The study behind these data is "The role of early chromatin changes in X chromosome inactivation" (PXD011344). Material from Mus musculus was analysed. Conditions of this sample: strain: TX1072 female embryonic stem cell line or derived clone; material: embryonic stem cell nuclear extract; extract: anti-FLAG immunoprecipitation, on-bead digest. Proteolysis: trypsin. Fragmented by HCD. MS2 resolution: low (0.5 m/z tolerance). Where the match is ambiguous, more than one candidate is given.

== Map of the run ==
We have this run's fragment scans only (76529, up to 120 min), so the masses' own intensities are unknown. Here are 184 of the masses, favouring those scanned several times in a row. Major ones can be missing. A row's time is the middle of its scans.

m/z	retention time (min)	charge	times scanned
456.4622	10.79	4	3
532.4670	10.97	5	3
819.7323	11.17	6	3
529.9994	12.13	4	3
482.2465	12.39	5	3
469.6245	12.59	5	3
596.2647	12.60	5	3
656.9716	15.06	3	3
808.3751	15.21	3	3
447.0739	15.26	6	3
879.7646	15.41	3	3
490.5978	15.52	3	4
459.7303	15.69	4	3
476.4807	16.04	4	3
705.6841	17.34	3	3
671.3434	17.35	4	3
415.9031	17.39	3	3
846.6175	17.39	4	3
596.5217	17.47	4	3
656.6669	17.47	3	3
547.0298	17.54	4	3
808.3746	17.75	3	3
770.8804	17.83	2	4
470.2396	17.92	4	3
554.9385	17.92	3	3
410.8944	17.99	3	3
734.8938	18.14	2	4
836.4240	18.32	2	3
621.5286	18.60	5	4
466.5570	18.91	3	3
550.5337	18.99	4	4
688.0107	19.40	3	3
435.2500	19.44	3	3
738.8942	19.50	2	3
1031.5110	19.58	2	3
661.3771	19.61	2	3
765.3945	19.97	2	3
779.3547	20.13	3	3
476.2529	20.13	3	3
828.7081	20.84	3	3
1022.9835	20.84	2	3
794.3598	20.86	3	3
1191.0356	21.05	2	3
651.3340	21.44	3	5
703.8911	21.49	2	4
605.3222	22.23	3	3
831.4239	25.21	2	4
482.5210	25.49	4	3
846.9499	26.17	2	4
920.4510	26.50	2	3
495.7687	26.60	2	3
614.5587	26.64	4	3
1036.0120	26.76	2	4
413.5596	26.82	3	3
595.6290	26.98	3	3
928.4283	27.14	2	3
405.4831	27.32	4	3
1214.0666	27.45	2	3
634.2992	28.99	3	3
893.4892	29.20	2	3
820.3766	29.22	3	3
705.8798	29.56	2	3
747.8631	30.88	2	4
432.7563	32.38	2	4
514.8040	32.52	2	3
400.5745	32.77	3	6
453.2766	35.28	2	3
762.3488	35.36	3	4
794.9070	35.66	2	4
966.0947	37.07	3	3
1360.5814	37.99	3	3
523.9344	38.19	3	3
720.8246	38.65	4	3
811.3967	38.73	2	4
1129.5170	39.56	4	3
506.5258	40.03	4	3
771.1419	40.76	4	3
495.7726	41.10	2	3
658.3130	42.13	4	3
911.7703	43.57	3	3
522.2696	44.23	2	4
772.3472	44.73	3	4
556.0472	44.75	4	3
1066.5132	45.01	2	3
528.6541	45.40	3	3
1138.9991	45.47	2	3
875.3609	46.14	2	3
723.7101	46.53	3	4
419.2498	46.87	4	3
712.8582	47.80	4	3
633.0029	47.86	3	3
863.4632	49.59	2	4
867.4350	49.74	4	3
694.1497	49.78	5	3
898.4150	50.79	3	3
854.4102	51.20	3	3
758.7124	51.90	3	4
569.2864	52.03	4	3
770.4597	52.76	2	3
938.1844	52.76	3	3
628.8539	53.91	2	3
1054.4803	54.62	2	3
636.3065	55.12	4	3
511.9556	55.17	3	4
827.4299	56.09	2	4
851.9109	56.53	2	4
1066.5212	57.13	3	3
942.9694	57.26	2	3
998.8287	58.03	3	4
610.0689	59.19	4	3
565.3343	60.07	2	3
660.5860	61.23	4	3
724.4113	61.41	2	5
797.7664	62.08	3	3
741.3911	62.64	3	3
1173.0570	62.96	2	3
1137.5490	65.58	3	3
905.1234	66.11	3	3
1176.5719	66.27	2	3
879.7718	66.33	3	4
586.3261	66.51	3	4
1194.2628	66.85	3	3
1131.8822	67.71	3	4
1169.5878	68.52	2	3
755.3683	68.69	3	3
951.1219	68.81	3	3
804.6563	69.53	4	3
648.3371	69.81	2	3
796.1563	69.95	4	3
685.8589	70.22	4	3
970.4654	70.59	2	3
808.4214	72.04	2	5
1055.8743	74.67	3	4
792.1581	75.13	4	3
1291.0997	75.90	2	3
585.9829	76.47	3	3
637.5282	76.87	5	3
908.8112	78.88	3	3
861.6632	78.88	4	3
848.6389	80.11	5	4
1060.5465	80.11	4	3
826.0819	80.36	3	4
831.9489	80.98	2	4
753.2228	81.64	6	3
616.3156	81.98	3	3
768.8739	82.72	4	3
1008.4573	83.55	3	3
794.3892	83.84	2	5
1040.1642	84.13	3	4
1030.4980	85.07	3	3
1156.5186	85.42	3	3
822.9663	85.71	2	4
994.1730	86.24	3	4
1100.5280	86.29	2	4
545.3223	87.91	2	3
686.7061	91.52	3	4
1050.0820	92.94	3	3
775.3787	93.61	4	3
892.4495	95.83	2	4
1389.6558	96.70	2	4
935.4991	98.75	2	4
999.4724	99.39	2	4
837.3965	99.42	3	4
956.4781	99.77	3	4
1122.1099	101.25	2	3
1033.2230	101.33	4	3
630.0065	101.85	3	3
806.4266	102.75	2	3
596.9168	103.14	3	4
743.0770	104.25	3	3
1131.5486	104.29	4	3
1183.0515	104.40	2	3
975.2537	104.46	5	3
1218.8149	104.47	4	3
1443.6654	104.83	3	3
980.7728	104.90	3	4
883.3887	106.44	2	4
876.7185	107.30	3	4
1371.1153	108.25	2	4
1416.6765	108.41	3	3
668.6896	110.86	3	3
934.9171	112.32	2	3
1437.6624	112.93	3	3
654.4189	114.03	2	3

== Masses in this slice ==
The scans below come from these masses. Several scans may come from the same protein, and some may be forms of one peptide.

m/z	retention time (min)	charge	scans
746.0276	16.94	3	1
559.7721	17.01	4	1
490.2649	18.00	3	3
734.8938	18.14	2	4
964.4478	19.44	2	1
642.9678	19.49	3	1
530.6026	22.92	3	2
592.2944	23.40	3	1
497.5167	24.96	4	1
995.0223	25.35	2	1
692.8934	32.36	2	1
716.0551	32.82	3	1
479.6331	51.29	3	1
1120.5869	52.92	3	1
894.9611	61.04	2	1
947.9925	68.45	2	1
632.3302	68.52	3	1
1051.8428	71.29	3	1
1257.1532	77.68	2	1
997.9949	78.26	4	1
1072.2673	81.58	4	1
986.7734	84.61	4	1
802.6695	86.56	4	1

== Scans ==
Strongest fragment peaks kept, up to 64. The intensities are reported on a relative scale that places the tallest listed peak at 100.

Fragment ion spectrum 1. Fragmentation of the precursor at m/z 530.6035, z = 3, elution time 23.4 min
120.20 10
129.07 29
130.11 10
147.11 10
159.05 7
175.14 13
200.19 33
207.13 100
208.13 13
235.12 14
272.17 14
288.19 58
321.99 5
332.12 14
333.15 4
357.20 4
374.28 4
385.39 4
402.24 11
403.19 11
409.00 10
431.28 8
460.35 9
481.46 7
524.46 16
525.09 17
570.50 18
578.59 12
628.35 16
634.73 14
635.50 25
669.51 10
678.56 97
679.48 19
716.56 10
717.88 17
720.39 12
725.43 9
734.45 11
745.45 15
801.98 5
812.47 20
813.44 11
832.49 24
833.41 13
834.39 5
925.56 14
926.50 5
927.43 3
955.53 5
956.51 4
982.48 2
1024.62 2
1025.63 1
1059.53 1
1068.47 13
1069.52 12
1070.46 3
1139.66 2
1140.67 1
Hits:
1. SFSEDVISHKGDLR: high
Annotation:
- 120.20: immonium F
- 175.14: y1
- 207.13: a2
- 235.12: b2
- 288.19: y2
- 403.19: y3
- 460.35: y4
- 570.50: y10++
- 634.73: y11++
- 669.51: y12-H2O++
- 678.56: y12++
- 725.43: y6
- 812.47: y7
- 813.44: y7 M+1
- 925.56: y8
- 926.50: y8 M+1
- 1024.62: y9
- 1025.63: y9 M+1
- 1139.66: y10
- 1140.67: y10 M+1

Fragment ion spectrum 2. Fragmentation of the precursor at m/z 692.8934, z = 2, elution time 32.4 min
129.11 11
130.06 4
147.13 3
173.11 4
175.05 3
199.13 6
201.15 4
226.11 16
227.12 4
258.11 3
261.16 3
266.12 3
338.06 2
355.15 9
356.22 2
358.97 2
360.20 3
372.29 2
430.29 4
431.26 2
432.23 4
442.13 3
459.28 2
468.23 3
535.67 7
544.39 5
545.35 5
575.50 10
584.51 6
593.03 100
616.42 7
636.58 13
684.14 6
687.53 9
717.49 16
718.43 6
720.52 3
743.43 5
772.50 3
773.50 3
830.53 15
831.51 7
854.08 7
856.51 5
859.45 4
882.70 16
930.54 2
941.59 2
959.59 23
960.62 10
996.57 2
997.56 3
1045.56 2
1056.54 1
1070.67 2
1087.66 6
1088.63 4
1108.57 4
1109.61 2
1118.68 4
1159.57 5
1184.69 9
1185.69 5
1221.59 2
Hits:
1. LSPQELTALREK: high
Annotation:
- 129.11: y1-H2O
- 147.13: y1
- 173.11: a2
- 201.15: b2
- 258.11: y2-H2O
- 432.23: y3
- 544.39: y9++
- 545.35: y4
- 593.03: y10++
- 616.42: y5
- 636.58: y11++
- 717.49: y6
- 718.43: y6 M+1
- 830.53: y7
- 831.51: y7 M+1
- 941.59: y8-H2O
- 959.59: y8
- 960.62: y8 M+1
- 1070.67: y9-NH3
- 1087.66: y9
- 1088.63: y9 M+1
- 1184.69: y10
- 1185.69: y10 M+1
- 1221.59: b11-NH3

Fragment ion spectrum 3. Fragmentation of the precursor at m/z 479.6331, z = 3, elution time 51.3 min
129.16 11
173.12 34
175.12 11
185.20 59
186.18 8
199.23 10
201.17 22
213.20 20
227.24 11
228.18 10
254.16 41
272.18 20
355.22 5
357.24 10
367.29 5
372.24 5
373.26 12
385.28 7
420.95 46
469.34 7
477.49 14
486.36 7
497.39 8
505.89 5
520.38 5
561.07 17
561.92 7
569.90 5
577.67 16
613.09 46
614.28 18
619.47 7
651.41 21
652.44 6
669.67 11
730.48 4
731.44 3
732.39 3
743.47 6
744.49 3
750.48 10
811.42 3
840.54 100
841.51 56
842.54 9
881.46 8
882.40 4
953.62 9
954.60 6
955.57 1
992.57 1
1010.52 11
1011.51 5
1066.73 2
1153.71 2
Hits:
1. VLASLLPEKLPTR: high
Annotation:
- 175.12: y1
- 185.20: a2
- 213.20: b2
- 355.22: y3-H2O
- 372.24: y6++
- 373.26: y3
- 385.28: y10+++
- 420.95: y7++
- 469.34: y4-NH3
- 477.49: y8++
- 486.36: y4
- 577.67: y10++
- 613.09: y11++
- 669.67: y12++
- 743.47: y6
- 744.49: y6 M+1
- 840.54: y7
- 841.51: y7 M+1
- 953.62: y8
- 954.60: y8 M+1
- 1066.73: y9
- 1153.71: y10

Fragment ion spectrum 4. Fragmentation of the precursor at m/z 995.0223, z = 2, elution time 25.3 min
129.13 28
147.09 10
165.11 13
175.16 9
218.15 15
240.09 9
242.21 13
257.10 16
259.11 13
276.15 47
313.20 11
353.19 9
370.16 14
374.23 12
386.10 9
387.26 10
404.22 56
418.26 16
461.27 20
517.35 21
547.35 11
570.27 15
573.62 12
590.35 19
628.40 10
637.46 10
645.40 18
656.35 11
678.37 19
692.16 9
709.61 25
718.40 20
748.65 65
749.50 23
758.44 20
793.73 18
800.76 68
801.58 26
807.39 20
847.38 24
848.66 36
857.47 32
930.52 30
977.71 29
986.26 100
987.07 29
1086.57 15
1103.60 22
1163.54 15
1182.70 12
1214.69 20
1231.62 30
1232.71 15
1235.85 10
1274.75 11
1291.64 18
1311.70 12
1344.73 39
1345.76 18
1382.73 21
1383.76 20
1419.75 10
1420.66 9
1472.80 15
Hits:
1. FQQLQLQQQEKESNLK: high
Annotation:
- 129.13: y1-H2O
- 147.09: y1
- 242.21: y2-H2O
- 259.11: b2-NH3
- 276.15: b2
- 374.23: y3
- 386.10: b3-H2O
- 387.26: b3-NH3
- 404.22: b3
- 461.27: y4
- 517.35: b4
- 590.35: y5
- 628.40: b5-NH3
- 645.40: b5
- 718.40: y6
- 758.44: b6
- 793.73: y13++
- 847.38: y7
- 848.66: y14-H2O++
- 857.47: y14++
- 986.26: prec-H2O++
- 1086.57: y9-NH3
- 1103.60: y9
- 1231.62: y10
- 1232.71: y10 M+1
- 1344.73: y11
- 1345.76: y11 M+1
- 1382.73: b11-NH3
- 1383.76: b11-NH3 M+1
- 1472.80: y12

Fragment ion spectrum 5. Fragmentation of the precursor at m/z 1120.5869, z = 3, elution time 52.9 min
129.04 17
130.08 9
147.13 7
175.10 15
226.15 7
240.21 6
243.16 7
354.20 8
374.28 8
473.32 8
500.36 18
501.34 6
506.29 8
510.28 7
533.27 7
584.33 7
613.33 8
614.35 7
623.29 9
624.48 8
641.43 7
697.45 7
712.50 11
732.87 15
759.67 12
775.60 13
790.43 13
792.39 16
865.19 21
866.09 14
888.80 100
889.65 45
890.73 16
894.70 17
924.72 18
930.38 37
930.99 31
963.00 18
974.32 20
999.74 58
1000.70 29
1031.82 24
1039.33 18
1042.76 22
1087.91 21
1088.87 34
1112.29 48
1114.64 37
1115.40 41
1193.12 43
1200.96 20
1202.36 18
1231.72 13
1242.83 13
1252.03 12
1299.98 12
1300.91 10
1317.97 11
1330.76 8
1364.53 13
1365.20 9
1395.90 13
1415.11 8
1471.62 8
Hits:
1. SFQGLVEHTAAQKDVVQGHLQ[+0.9840]QVQQEVQVK: very low
2. SFQGLVEHTAAQKDVVQGHLQQ[+0.9840]VQQEVQVK: very low
3. SFQGLVEHTAAQKDVVQ[+0.9840]GHLQQVQQEVQVK: very low
Localization is not certain.
Annotation under the best match:
- 129.04: y1-H2O
- 147.13: y1
- 374.28: y3
- 473.32: y4
- 500.36: b9++
- 533.27: b5
- 584.33: y5-H2O
- 712.50: y6-H2O
- 732.87: y12++
- 924.72: y16++
- 999.74: b9 or y27+++
- 1042.76: y28+++
- 1114.64: prec-H2O+++
- 1193.12: b22-H2O++
- 1202.36: b22++
- 1231.72: y22++
- 1242.83: b23-H2O++
- 1252.03: b23++
- 1364.53: y24++

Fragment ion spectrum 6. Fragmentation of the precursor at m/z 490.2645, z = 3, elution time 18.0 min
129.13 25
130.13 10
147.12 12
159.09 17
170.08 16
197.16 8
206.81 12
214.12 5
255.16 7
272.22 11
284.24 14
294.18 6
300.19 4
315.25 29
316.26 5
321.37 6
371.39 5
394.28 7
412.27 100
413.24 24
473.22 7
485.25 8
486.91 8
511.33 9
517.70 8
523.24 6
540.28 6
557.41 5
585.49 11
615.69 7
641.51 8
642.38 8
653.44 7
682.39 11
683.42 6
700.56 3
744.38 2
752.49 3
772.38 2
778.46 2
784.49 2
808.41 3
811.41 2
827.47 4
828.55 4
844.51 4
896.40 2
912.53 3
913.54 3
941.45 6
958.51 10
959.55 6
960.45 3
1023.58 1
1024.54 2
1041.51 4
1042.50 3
Hits:
1. WLKETEGNVPPAK: high
Annotation:
- 129.13: y1-H2O
- 147.12: y1
- 159.09: immonium W
- 206.81: y4++
- 272.22: a2
- 300.19: b2
- 315.25: y3
- 412.27: y4
- 413.24: y4 M+1
- 511.33: y5
- 540.28: b4-NH3
- 557.41: b4
- 585.49: y11++
- 682.39: y7
- 683.42: y7 M+1
- 811.41: y8
- 844.51: b7
- 912.53: y9
- 941.45: b8-NH3
- 958.51: b8
- 959.55: b8 M+1
- 1023.58: y10-H2O
- 1024.54: y10-NH3
- 1041.51: y10
- 1042.50: y10 M+1

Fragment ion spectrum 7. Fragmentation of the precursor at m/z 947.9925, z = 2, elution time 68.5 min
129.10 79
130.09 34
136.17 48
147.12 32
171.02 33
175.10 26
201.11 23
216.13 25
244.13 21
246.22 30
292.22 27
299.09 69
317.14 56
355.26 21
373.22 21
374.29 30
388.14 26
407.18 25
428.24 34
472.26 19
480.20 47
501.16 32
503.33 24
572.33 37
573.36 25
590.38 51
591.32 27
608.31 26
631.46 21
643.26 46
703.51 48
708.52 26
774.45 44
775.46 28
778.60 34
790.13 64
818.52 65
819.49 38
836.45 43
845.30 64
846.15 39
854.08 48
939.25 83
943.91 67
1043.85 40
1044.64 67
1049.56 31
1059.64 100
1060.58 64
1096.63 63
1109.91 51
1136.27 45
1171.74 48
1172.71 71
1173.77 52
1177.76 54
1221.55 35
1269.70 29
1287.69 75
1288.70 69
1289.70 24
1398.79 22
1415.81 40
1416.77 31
Hits:
1. STQYQDLLQDLSEKVK: high
Annotation:
- 129.10: y1-H2O
- 136.17: immonium Y
- 147.12: y1
- 171.02: b2-H2O
- 246.22: y2
- 299.09: b3-H2O
- 317.14: b3
- 374.29: y3
- 480.20: b4
- 503.33: y4
- 590.38: y5
- 608.31: b5
- 703.51: y6
- 708.52: y12++
- 790.13: y13++
- 818.52: y7
- 819.49: y7 M+1
- 836.45: b7
- 854.08: y14++
- 939.25: prec-H2O++
- 1059.64: y9
- 1060.58: y9 M+1
- 1172.71: y10
- 1173.77: y10 M+1
- 1269.70: y11-H2O
- 1287.69: y11
- 1288.70: y11 M+1
- 1398.79: y12-NH3
- 1415.81: y12
- 1416.77: y12 M+1

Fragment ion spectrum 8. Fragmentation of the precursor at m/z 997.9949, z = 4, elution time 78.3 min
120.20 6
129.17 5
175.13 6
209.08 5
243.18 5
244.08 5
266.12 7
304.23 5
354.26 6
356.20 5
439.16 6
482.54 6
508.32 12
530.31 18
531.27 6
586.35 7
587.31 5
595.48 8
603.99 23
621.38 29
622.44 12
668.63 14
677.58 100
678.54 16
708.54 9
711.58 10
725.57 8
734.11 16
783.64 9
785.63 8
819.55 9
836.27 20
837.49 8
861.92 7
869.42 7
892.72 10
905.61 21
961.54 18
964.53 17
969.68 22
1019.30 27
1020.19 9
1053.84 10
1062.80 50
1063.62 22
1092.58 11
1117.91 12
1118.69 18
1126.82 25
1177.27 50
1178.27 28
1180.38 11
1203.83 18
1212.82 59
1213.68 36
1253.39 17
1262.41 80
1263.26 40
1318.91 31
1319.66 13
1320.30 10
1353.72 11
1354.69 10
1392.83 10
Hits:
1. HQELLSQQQNFIVATQSVQSFLDQHSHNLTPEER: high
Annotation:
- 120.20: immonium F
- 175.13: y1
- 266.12: b2
- 304.23: y2
- 508.32: b4
- 530.31: y4
- 531.27: y4 M+1
- 603.99: b10++
- 621.38: b5
- 622.44: b5 M+1
- 677.58: b11++
- 708.54: b6
- 734.11: b12++
- 783.64: b13++
- 861.92: y14++
- 869.42: b15++
- 905.61: y15++
- 964.53: b8
- 969.68: y16++
- 1019.30: y17++
- 1062.80: y18++
- 1092.58: b9
- 1126.82: y19++
- 1177.27: y20++
- 1203.83: y21-H2O++
- 1212.82: y21++
- 1253.39: y22-H2O++
- 1262.41: y22++
- 1318.91: y23++
- 1353.72: b11
- 1354.69: b11 M+1

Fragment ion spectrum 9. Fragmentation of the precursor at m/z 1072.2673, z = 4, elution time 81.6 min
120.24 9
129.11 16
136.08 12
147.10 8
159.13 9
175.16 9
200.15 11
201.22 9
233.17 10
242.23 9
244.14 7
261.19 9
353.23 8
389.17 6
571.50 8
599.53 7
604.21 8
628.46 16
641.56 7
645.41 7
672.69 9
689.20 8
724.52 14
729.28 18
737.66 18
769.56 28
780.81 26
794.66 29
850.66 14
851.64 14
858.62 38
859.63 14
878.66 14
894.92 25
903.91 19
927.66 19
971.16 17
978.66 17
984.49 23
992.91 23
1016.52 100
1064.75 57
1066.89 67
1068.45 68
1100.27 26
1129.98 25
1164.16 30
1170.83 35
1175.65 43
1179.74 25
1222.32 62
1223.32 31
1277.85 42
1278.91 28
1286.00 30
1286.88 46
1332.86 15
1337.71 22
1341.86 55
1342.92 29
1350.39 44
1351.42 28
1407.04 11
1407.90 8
Hits:
1. FLQDHKEFENWLQQSENELDSMHKGGSSPEALNSLLK: fairly high
Annotation:
- 129.11: y1-H2O
- 147.10: y1
- 159.13: immonium W
- 233.17: a2
- 242.23: y2-H2O
- 244.14: b2-NH3
- 261.19: b2
- 389.17: b3
- 599.53: y12-H2O++
- 641.56: b5
- 769.56: b6 or y15++
- 794.66: b12++
- 858.62: b13++
- 878.66: y17++
- 984.49: y9
- 992.91: y19++
- 1222.32: y23++
- 1286.00: y24++
- 1350.39: y25++
- 1407.04: y26++

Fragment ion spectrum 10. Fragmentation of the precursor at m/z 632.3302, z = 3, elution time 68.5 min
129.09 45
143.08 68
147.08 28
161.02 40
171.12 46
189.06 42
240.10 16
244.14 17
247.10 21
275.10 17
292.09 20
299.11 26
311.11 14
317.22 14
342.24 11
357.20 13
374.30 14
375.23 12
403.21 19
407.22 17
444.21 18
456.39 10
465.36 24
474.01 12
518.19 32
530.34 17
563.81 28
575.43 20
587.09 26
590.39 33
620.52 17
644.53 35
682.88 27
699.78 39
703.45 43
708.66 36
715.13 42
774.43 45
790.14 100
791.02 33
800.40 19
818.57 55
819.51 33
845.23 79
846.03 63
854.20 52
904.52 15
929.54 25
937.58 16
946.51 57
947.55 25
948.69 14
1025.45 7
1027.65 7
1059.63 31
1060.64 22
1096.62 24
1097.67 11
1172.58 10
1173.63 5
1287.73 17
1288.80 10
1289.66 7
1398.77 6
Same neutral mass as scan 7, at another charge and at about the same time. The peaks in common include scan 7's y6, y7, y9, y10, y11, y12++, y13++ and y14++.
Hits:
1. STQYQDLLQDLSEKVK: high
Annotation:
- 129.09: y1-H2O
- 147.08: y1
- 161.02: a2
- 171.12: b2-H2O
- 189.06: b2
- 299.11: b3-H2O
- 317.22: b3
- 357.20: y3-NH3
- 374.30: y3
- 474.01: y8++
- 530.34: y9++ or b9-H2O++
- 587.09: y10++
- 590.39: y5
- 644.53: y11++
- 703.45: y6
- 708.66: y12++
- 790.14: y13++
- 800.40: y7-H2O
- 818.57: y7
- 819.51: y7 M+1
- 854.20: y14++
- 904.52: y15++
- 929.54: y8-NH3
- 946.51: y8
- 947.55: y8 M+1
- 1059.63: y9
- 1060.64: y9 M+1
- 1172.58: y10
- 1173.63: y10 M+1
- 1287.73: y11
- 1288.80: y11 M+1
- 1398.77: y12-NH3

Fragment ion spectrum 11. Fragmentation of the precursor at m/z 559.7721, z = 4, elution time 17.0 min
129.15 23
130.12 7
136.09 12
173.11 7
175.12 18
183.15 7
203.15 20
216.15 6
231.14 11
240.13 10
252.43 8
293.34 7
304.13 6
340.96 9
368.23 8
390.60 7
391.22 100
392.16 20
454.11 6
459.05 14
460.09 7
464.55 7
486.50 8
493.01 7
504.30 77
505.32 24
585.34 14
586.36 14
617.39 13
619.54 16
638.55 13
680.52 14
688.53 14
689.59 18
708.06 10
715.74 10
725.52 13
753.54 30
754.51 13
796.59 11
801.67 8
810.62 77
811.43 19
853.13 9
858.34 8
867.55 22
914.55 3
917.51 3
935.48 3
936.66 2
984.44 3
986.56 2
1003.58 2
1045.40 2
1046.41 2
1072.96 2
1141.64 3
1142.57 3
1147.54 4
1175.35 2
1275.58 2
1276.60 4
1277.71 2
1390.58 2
Hits:
1. MVSKEQGSHYETAGNLLSER: high
Annotation:
- 136.09: immonium Y
- 175.12: y1
- 203.15: a2
- 231.14: b2
- 304.13: y2
- 391.22: y3
- 392.16: y3 M+1
- 504.30: y4
- 505.32: y4 M+1
- 617.39: y5
- 680.52: b12-H2O++
- 689.59: b12++
- 753.54: b14++
- 810.62: b15++
- 914.55: b17-H2O++
- 984.44: b9
- 1147.54: b10
- 1276.60: b11
- 1277.71: b11 M+1

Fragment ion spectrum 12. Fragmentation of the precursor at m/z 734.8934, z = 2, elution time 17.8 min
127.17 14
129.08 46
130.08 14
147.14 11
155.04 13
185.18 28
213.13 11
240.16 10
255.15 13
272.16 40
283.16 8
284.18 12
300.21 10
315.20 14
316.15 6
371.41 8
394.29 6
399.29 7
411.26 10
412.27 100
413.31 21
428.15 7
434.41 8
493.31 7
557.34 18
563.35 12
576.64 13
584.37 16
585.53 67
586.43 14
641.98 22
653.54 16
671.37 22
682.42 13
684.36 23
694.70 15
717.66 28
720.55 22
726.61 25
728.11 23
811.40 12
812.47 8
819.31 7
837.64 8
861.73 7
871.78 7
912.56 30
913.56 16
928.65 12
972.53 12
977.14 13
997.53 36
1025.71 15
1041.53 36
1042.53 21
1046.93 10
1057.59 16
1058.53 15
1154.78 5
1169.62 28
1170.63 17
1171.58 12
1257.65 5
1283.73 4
The same neutral mass as scan 6, in a different charge state and at about the same time. Recurring here: scan 6's y1, y3, y4, y7, y8, y9, y10 and y11++.
Hits:
1. WLKETEGNVPPAK: high
Annotation:
- 129.08: y1-H2O
- 147.14: y1
- 272.16: a2
- 300.21: b2
- 315.20: y3
- 394.29: y4-H2O
- 411.26: b3-NH3
- 412.27: y4
- 413.31: y4 M+1
- 428.15: b3
- 493.31: y5-H2O
- 557.34: b4
- 585.53: y11++
- 641.98: y12++
- 682.42: y7
- 811.40: y8
- 812.47: y8 M+1
- 912.56: y9
- 913.56: y9 M+1
- 1041.53: y10
- 1042.53: y10 M+1
- 1057.59: b9
- 1154.78: b10
- 1169.62: y11
- 1170.63: y11 M+1

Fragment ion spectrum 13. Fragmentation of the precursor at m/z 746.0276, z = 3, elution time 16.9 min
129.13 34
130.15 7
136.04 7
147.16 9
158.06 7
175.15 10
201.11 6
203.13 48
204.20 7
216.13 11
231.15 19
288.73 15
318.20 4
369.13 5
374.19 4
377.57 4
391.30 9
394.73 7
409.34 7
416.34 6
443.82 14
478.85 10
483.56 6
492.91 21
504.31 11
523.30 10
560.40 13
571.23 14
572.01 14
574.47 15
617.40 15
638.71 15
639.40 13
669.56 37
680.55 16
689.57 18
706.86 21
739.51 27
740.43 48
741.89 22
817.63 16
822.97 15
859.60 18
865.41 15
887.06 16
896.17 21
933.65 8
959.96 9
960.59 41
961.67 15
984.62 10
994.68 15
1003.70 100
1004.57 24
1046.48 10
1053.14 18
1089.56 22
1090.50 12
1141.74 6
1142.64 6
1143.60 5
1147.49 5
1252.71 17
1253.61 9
The same neutral mass as scan 11, in a different charge state and at about the same time. Recurring here: that scan's b2, b9, b10, b12++, y1, y3, y4 and y5.
Hits:
1. MVSKEQGSHYETAGNLLSER: high
Annotation:
- 136.04: immonium Y
- 158.06: y1-NH3
- 175.15: y1
- 203.13: a2
- 231.15: b2
- 318.20: b3
- 374.19: y3-NH3
- 391.30: y3
- 394.73: y7++
- 492.91: b9++ or y13+++
- 504.31: y4
- 574.47: b10++
- 617.40: y5
- 638.71: b11++
- 669.56: y18+++
- 680.55: b12-H2O++
- 689.57: b12++
- 740.43: prec-H2O+++
- 859.60: y8
- 887.06: y16-H2O++
- 896.17: y16++
- 959.96: y17++
- 960.59: y9
- 961.67: y9 M+1
- 984.62: b9
- 994.68: y18-H2O++
- 1003.70: y18++
- 1053.14: y19++
- 1089.56: y10
- 1090.50: y10 M+1
- 1147.49: b10
- 1252.71: y11
- 1253.61: y11 M+1

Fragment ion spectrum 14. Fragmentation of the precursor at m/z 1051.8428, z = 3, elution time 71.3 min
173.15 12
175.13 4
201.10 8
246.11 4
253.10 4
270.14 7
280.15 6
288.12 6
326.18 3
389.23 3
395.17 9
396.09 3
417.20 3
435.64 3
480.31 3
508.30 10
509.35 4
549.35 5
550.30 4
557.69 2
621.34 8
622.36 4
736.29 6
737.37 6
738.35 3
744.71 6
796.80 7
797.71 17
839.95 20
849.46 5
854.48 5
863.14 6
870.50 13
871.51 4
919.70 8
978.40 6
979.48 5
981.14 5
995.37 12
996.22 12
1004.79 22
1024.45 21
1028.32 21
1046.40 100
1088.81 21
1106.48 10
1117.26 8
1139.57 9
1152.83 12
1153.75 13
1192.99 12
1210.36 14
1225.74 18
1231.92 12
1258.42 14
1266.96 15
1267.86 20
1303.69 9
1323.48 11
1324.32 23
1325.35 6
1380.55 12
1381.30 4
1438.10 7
Hits:
1. AAHDLLDIEGEPALDCRPIQETTDSISSR at M+1: low
2. AAHDLLDIEGEPALDCRPIQ[+0.9840]ETTDSISSR: very low
The extra dalton could be deamidation or an isotope peak.
Annotation under the best match:
- 175.13: y1
- 280.15: b3
- 395.17: b4
- 396.09: b4 M+1
- 480.31: a5
- 508.30: b5
- 509.35: b5 M+1
- 549.35: y5
- 621.34: b6
- 622.36: b6 M+1
- 736.29: b7
- 849.46: b8
- 854.48: y15++
- 995.37: y9
- 1106.48: y10-NH3
- 1152.83: y21++
- 1266.96: y23++
- 1323.48: y24++

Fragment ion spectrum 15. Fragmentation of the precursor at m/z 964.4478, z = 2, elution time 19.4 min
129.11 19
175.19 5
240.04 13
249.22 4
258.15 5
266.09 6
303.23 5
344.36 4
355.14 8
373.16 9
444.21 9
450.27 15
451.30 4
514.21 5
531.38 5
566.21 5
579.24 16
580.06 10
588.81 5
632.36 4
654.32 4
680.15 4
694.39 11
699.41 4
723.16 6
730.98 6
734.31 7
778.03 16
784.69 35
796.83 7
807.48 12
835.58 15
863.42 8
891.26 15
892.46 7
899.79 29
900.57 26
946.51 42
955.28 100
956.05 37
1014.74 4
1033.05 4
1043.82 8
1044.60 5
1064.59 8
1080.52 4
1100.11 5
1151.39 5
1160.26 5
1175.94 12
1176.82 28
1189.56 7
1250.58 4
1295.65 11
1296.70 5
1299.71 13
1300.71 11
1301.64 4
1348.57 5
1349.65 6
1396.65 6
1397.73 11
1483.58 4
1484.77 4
Hits:
1. EKDASTCQEQLDEFRK at M+1: high
Annotation:
- 129.11: y1-H2O
- 240.04: b2-H2O
- 258.15: b2
- 303.23: y2
- 355.14: b3-H2O
- 373.16: b3
- 444.21: b4
- 450.27: y3
- 451.30: y3 M+1
- 514.21: b5-NH3
- 531.38: b5
- 579.24: y4
- 632.36: b6
- 694.39: y5
- 778.03: y13++
- 807.48: y6
- 835.58: y14++
- 863.42: b8
- 899.79: y15++
- 955.28: prec-H2O++
- 1064.59: y8
- 1295.65: y10
- 1296.70: y10 M+1
- 1348.57: b12
- 1396.65: y11
- 1483.58: y12
- 1484.77: y12 M+1

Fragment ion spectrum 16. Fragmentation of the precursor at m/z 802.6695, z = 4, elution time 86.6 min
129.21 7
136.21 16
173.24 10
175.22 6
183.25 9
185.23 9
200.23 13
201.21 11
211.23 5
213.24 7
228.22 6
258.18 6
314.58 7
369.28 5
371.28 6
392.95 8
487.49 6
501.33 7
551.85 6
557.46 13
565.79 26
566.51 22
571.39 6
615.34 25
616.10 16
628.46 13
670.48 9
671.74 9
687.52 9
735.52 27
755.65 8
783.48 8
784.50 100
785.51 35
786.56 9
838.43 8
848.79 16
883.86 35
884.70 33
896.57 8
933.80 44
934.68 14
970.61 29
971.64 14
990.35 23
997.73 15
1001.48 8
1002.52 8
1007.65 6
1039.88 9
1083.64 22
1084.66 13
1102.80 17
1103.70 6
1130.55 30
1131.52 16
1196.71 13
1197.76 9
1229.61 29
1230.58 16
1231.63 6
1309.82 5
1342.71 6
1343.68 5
Hits:
1. NLNQHSGSYEVIVAEGEALLLSVPPGEEKK: high
Annotation:
- 136.21: immonium Y
- 200.23: a2
- 211.23: b2-NH3
- 228.22: b2
- 392.95: y7++
- 501.33: b9++
- 565.79: b10++
- 615.34: b11++
- 670.48: y6-NH3
- 687.52: y6
- 755.65: y14++
- 784.50: y7
- 785.51: y7 M+1
- 838.43: b8
- 848.79: y16++
- 883.86: y17++
- 933.80: y18++
- 970.61: y9
- 971.64: y9 M+1
- 990.35: y19++
- 997.73: b19-H2O++
- 1001.48: b9
- 1039.88: y20++
- 1083.64: y10
- 1084.66: y10 M+1
- 1130.55: b10
- 1131.52: b10 M+1
- 1196.71: y11
- 1197.76: y11 M+1
- 1229.61: b11
- 1230.58: b11 M+1
- 1342.71: b12
- 1343.68: b12 M+1

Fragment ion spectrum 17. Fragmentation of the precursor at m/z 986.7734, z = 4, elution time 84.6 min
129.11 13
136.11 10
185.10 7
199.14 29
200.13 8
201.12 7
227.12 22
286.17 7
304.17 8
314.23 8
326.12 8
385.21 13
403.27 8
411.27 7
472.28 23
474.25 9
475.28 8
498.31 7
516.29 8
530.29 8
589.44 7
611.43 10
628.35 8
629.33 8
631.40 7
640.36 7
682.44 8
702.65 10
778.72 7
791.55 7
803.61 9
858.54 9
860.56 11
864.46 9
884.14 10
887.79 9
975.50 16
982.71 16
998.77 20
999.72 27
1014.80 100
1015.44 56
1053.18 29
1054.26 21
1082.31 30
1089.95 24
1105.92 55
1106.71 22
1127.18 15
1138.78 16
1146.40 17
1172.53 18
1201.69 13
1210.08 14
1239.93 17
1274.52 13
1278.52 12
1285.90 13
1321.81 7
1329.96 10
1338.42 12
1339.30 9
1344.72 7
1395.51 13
Hits:
1. LLSDTVASDPGVLQQQLATTKQLQEELAEHQVPVEK at M+1: fairly high
Annotation:
- 129.11: y1-H2O
- 199.14: a2
- 227.12: b2
- 314.23: b3
- 411.27: b4-H2O
- 472.28: y4
- 530.29: b5
- 611.43: b6-H2O
- 1014.80: y27+++
- 1053.18: y28+++
- 1082.31: b30+++ or y29+++
- 1089.95: y19++
- 1105.92: y30+++
- 1138.78: y31+++
- 1146.40: y20++
- 1172.53: y32+++
- 1210.08: y21++
- 1239.93: y34+++
- 1274.52: y22++
- 1278.52: y11
- 1338.42: y23++

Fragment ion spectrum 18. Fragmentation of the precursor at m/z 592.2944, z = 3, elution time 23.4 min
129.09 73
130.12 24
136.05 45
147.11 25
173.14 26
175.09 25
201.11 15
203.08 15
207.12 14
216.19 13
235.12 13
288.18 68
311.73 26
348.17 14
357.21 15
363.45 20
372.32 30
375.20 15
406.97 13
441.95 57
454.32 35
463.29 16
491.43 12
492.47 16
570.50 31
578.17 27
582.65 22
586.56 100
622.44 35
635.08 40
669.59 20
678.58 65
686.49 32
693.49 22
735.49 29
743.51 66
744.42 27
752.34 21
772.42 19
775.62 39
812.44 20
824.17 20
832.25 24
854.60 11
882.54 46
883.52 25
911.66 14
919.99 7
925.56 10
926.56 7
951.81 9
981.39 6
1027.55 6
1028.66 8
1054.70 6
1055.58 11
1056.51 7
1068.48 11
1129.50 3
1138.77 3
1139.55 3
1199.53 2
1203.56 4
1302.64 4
Against scan 1, the neutral mass is about 185.07 Da heavier. Shared peaks include scan 1's y1, y2, y7, y8, y10, y10++, y11++ and y12++.
Hits:
1. QGSFSEDVISHKGDLR: high
Annotation:
- 175.09: y1
- 288.18: y2
- 363.45: y6++
- 406.97: y7++
- 463.29: y8++
- 570.50: y10++
- 586.56: prec-H2O+++
- 635.08: y11++
- 678.58: y12++
- 735.49: b14-H2O++
- 752.34: y13++
- 812.44: y7
- 824.17: y15++
- 832.25: b8-H2O
- 925.56: y8
- 926.56: y8 M+1
- 1139.55: y10

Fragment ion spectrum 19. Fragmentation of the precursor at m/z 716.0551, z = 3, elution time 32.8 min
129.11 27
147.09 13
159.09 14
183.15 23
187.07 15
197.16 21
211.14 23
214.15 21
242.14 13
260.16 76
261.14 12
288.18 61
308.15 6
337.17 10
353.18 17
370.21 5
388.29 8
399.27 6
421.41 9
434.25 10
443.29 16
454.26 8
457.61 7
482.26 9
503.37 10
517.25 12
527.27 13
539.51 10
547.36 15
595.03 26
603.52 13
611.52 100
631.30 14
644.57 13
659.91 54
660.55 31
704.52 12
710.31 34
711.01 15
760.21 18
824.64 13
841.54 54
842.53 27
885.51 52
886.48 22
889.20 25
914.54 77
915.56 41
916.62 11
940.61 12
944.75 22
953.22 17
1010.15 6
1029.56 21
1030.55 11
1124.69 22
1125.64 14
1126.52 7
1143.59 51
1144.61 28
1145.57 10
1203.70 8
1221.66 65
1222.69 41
Hits:
1. QLQEELAEHQVPVEKLQK: high
Annotation:
- 129.11: y1-H2O
- 147.09: y1
- 214.15: a2
- 242.14: b2
- 353.18: b3-NH3
- 388.29: y3
- 421.41: y7++
- 482.26: b4-NH3
- 603.52: y10++
- 710.31: prec-H2O+++
- 760.21: y13++
- 824.64: y14++
- 841.54: y7
- 842.53: y7 M+1
- 889.20: y15++
- 940.61: y8
- 953.22: y16++

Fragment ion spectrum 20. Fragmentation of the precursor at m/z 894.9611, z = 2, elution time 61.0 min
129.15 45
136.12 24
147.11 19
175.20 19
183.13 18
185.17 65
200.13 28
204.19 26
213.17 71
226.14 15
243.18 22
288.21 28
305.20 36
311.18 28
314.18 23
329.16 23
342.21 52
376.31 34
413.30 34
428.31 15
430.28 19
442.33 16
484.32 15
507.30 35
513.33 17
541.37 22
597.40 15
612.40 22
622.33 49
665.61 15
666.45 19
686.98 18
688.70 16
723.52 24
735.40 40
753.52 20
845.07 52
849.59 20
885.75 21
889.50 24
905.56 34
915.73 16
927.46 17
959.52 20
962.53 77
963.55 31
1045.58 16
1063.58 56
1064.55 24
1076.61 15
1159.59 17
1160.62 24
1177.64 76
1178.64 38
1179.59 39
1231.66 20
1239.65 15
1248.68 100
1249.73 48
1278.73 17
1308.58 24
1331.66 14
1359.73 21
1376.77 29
Hits:
1. VLEAQANTGGIIDMATGK: high
Annotation:
- 129.15: y1-H2O
- 147.11: y1
- 185.17: a2
- 204.19: y2
- 213.17: b2
- 288.21: y3-NH3
- 305.20: y3
- 314.18: a3
- 342.21: b3
- 376.31: y4
- 413.30: b4
- 507.30: y5
- 513.33: a5
- 541.37: b5
- 612.40: b6
- 622.33: y6
- 735.40: y7
- 905.56: y9
- 962.53: y10
- 963.55: y10 M+1
- 1045.58: y11-H2O
- 1063.58: y11
- 1064.55: y11 M+1
- 1159.59: y12-H2O
- 1160.62: y12-NH3
- 1177.64: y12
- 1178.64: y12 M+1
- 1231.66: y13-NH3
- 1248.68: y13
- 1249.73: y13 M+1
- 1359.73: y14-NH3
- 1376.77: y14

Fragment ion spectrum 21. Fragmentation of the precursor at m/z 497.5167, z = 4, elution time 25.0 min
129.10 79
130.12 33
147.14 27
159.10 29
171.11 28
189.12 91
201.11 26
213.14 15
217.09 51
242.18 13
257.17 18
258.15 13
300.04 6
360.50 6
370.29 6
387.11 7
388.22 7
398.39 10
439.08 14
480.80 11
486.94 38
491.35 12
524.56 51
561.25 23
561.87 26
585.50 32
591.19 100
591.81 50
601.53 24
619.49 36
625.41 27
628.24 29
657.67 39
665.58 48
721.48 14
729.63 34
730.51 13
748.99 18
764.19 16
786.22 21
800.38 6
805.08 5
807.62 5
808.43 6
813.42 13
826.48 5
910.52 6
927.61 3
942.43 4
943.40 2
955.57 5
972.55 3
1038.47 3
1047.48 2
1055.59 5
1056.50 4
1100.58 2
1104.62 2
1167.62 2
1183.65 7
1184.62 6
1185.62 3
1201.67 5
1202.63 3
Hits:
1. SEAELKQTQALRDELQK: high
Annotation:
- 129.10: y1-H2O
- 147.14: y1
- 189.12: a2
- 217.09: b2
- 257.17: y2-H2O
- 370.29: y3-H2O
- 388.22: y3
- 486.94: y8++
- 491.35: b13+++
- 524.56: y13+++
- 591.19: y15+++
- 601.53: y10++
- 665.58: y11++
- 729.63: y12++
- 786.22: y13++ or b7
- 800.38: b14++
- 955.57: y8-NH3
- 972.55: y8
- 1100.58: y9
- 1183.65: y10-H2O
- 1184.62: y10-H2O M+1
- 1201.67: y10
- 1202.63: y10 M+1

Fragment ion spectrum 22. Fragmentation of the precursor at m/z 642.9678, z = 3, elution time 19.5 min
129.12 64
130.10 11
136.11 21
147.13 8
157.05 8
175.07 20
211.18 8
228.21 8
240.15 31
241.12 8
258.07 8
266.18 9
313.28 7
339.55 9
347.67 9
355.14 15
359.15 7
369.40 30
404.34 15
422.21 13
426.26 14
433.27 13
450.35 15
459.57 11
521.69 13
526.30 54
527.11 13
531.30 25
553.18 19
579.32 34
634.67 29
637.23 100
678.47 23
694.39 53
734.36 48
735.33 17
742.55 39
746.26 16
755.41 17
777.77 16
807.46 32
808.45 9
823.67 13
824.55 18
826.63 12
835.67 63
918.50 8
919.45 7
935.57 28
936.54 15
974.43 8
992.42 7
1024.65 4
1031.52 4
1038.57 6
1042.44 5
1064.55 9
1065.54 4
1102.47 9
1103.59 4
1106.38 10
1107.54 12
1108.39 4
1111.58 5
Hits:
1. EKDASTCQEQLDEFRK: high
Annotation:
- 129.12: y1-H2O
- 147.13: y1
- 240.15: b2-H2O
- 258.07: b2
- 266.18: b5++
- 347.67: y5++
- 355.14: b3-H2O
- 404.34: y6++
- 426.26: b4-H2O
- 433.27: y3-NH3
- 450.35: y3
- 531.30: b5
- 579.32: y4
- 637.23: prec-H2O+++
- 694.39: y5
- 742.55: y12++
- 777.77: y13++
- 807.46: y6
- 808.45: y6 M+1
- 826.63: y14-H2O++
- 835.67: y14++
- 918.50: y7-NH3
- 935.57: y7
- 936.54: y7 M+1
- 974.43: b9-H2O
- 992.42: b9
- 1064.55: y8
- 1065.54: y8 M+1
- 1102.47: b10-H2O
- 1103.59: b10-H2O M+1

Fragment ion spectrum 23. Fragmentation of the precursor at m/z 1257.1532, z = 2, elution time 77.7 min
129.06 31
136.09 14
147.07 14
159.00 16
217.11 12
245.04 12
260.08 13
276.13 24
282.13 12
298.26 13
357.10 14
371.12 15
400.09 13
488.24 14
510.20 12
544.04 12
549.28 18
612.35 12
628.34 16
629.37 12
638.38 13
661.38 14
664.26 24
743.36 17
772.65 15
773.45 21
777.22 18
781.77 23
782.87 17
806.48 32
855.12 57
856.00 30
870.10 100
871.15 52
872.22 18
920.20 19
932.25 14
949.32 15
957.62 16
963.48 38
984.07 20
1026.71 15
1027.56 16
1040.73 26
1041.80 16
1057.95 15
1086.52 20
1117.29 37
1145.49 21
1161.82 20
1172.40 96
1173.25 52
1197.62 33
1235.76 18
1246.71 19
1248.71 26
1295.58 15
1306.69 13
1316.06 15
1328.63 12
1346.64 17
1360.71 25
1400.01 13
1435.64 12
Hits:
1. LKEATISTLETEGISYLDSSDIK: high
Annotation:
- 129.06: y1-H2O
- 136.09: immonium Y
- 147.07: y1
- 260.08: y2
- 357.10: y3-H2O
- 371.12: b3
- 549.28: y5
- 628.34: a6
- 638.38: b6-H2O
- 664.26: y6
- 743.36: b7
- 777.22: y7
- 957.62: b9
- 1026.71: b19++
- 1027.56: y9
- 1086.52: b10
- 1197.62: y11

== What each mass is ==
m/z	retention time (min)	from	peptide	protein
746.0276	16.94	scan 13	MVSKEQGSHYETAGNLLSER	Macf1
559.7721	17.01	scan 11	MVSKEQGSHYETAGNLLSER	Macf1
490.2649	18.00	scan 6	WLKETEGNVPPAK	Macf1
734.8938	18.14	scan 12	WLKETEGNVPPAK	Macf1
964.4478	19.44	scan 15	EKDASTCQEQLDEFRK at M+1	Macf1
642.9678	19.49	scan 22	EKDASTCQEQLDEFRK	Macf1
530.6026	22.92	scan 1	SFSEDVISHKGDLR	Macf1 (or a close relative)
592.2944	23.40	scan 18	QGSFSEDVISHKGDLR	Macf1
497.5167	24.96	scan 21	SEAELKQTQALRDELQK	Macf1
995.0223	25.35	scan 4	FQQLQLQQQEKESNLK	Macf1
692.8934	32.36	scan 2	LSPQELTALREK	Macf1
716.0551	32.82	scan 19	QLQEELAEHQVPVEKLQK	Macf1
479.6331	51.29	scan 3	VLASLLPEKLPTR	Macf1
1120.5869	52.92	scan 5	SFQGLVEHTAAQKDVVQGHLQ[+0.9840]QVQQEVQVK (only a guess)	Macf1, if the peptide is right
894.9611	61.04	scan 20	VLEAQANTGGIIDMATGK	Macf1
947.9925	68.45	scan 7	STQYQDLLQDLSEKVK	Macf1
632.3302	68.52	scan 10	STQYQDLLQDLSEKVK	Macf1
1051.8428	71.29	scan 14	AAHDLLDIEGEPALDCRPIQETTDSISSR at M+1 (only a guess)	Macf1, if the peptide is right
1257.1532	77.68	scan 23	LKEATISTLETEGISYLDSSDIK	Macf1
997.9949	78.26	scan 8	HQELLSQQQNFIVATQSVQSFLDQHSHNLTPEER	Macf1
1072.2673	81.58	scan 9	FLQDHKEFENWLQQSENELDSMHKGGSSPEALNSLLK	Macf1
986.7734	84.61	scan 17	LLSDTVASDPGVLQQQLATTKQLQEELAEHQVPVEK at M+1	Macf1
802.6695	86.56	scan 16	NLNQHSGSYEVIVAEGEALLLSVPPGEEKK	Macf1

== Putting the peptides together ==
- Scans 1, 2, 3, 4, 6, 7, 8, 9, 10, 11, 12, 13, 15, 16, 17, 18, 19, 20, 21, 22 and 23: 17 peptides of Microtubule-actin cross-linking factor 1, isoforms 1/2/3/4 (Macf1, Q9QXZ0). These scans cover residues 2673-2690, 2921-2940, 3155-3177, 3232-3244, 3652-3663, 3778-3811, 3832-3885, 3887-3902, 3987-4025, 4164-4179, 4281-4296, 4304-4316, 4649-4664 and 4806-4835 of its 7354 residues. 1 of the peptides could also come from a close relative. Scans 5 and 14 may belong here too.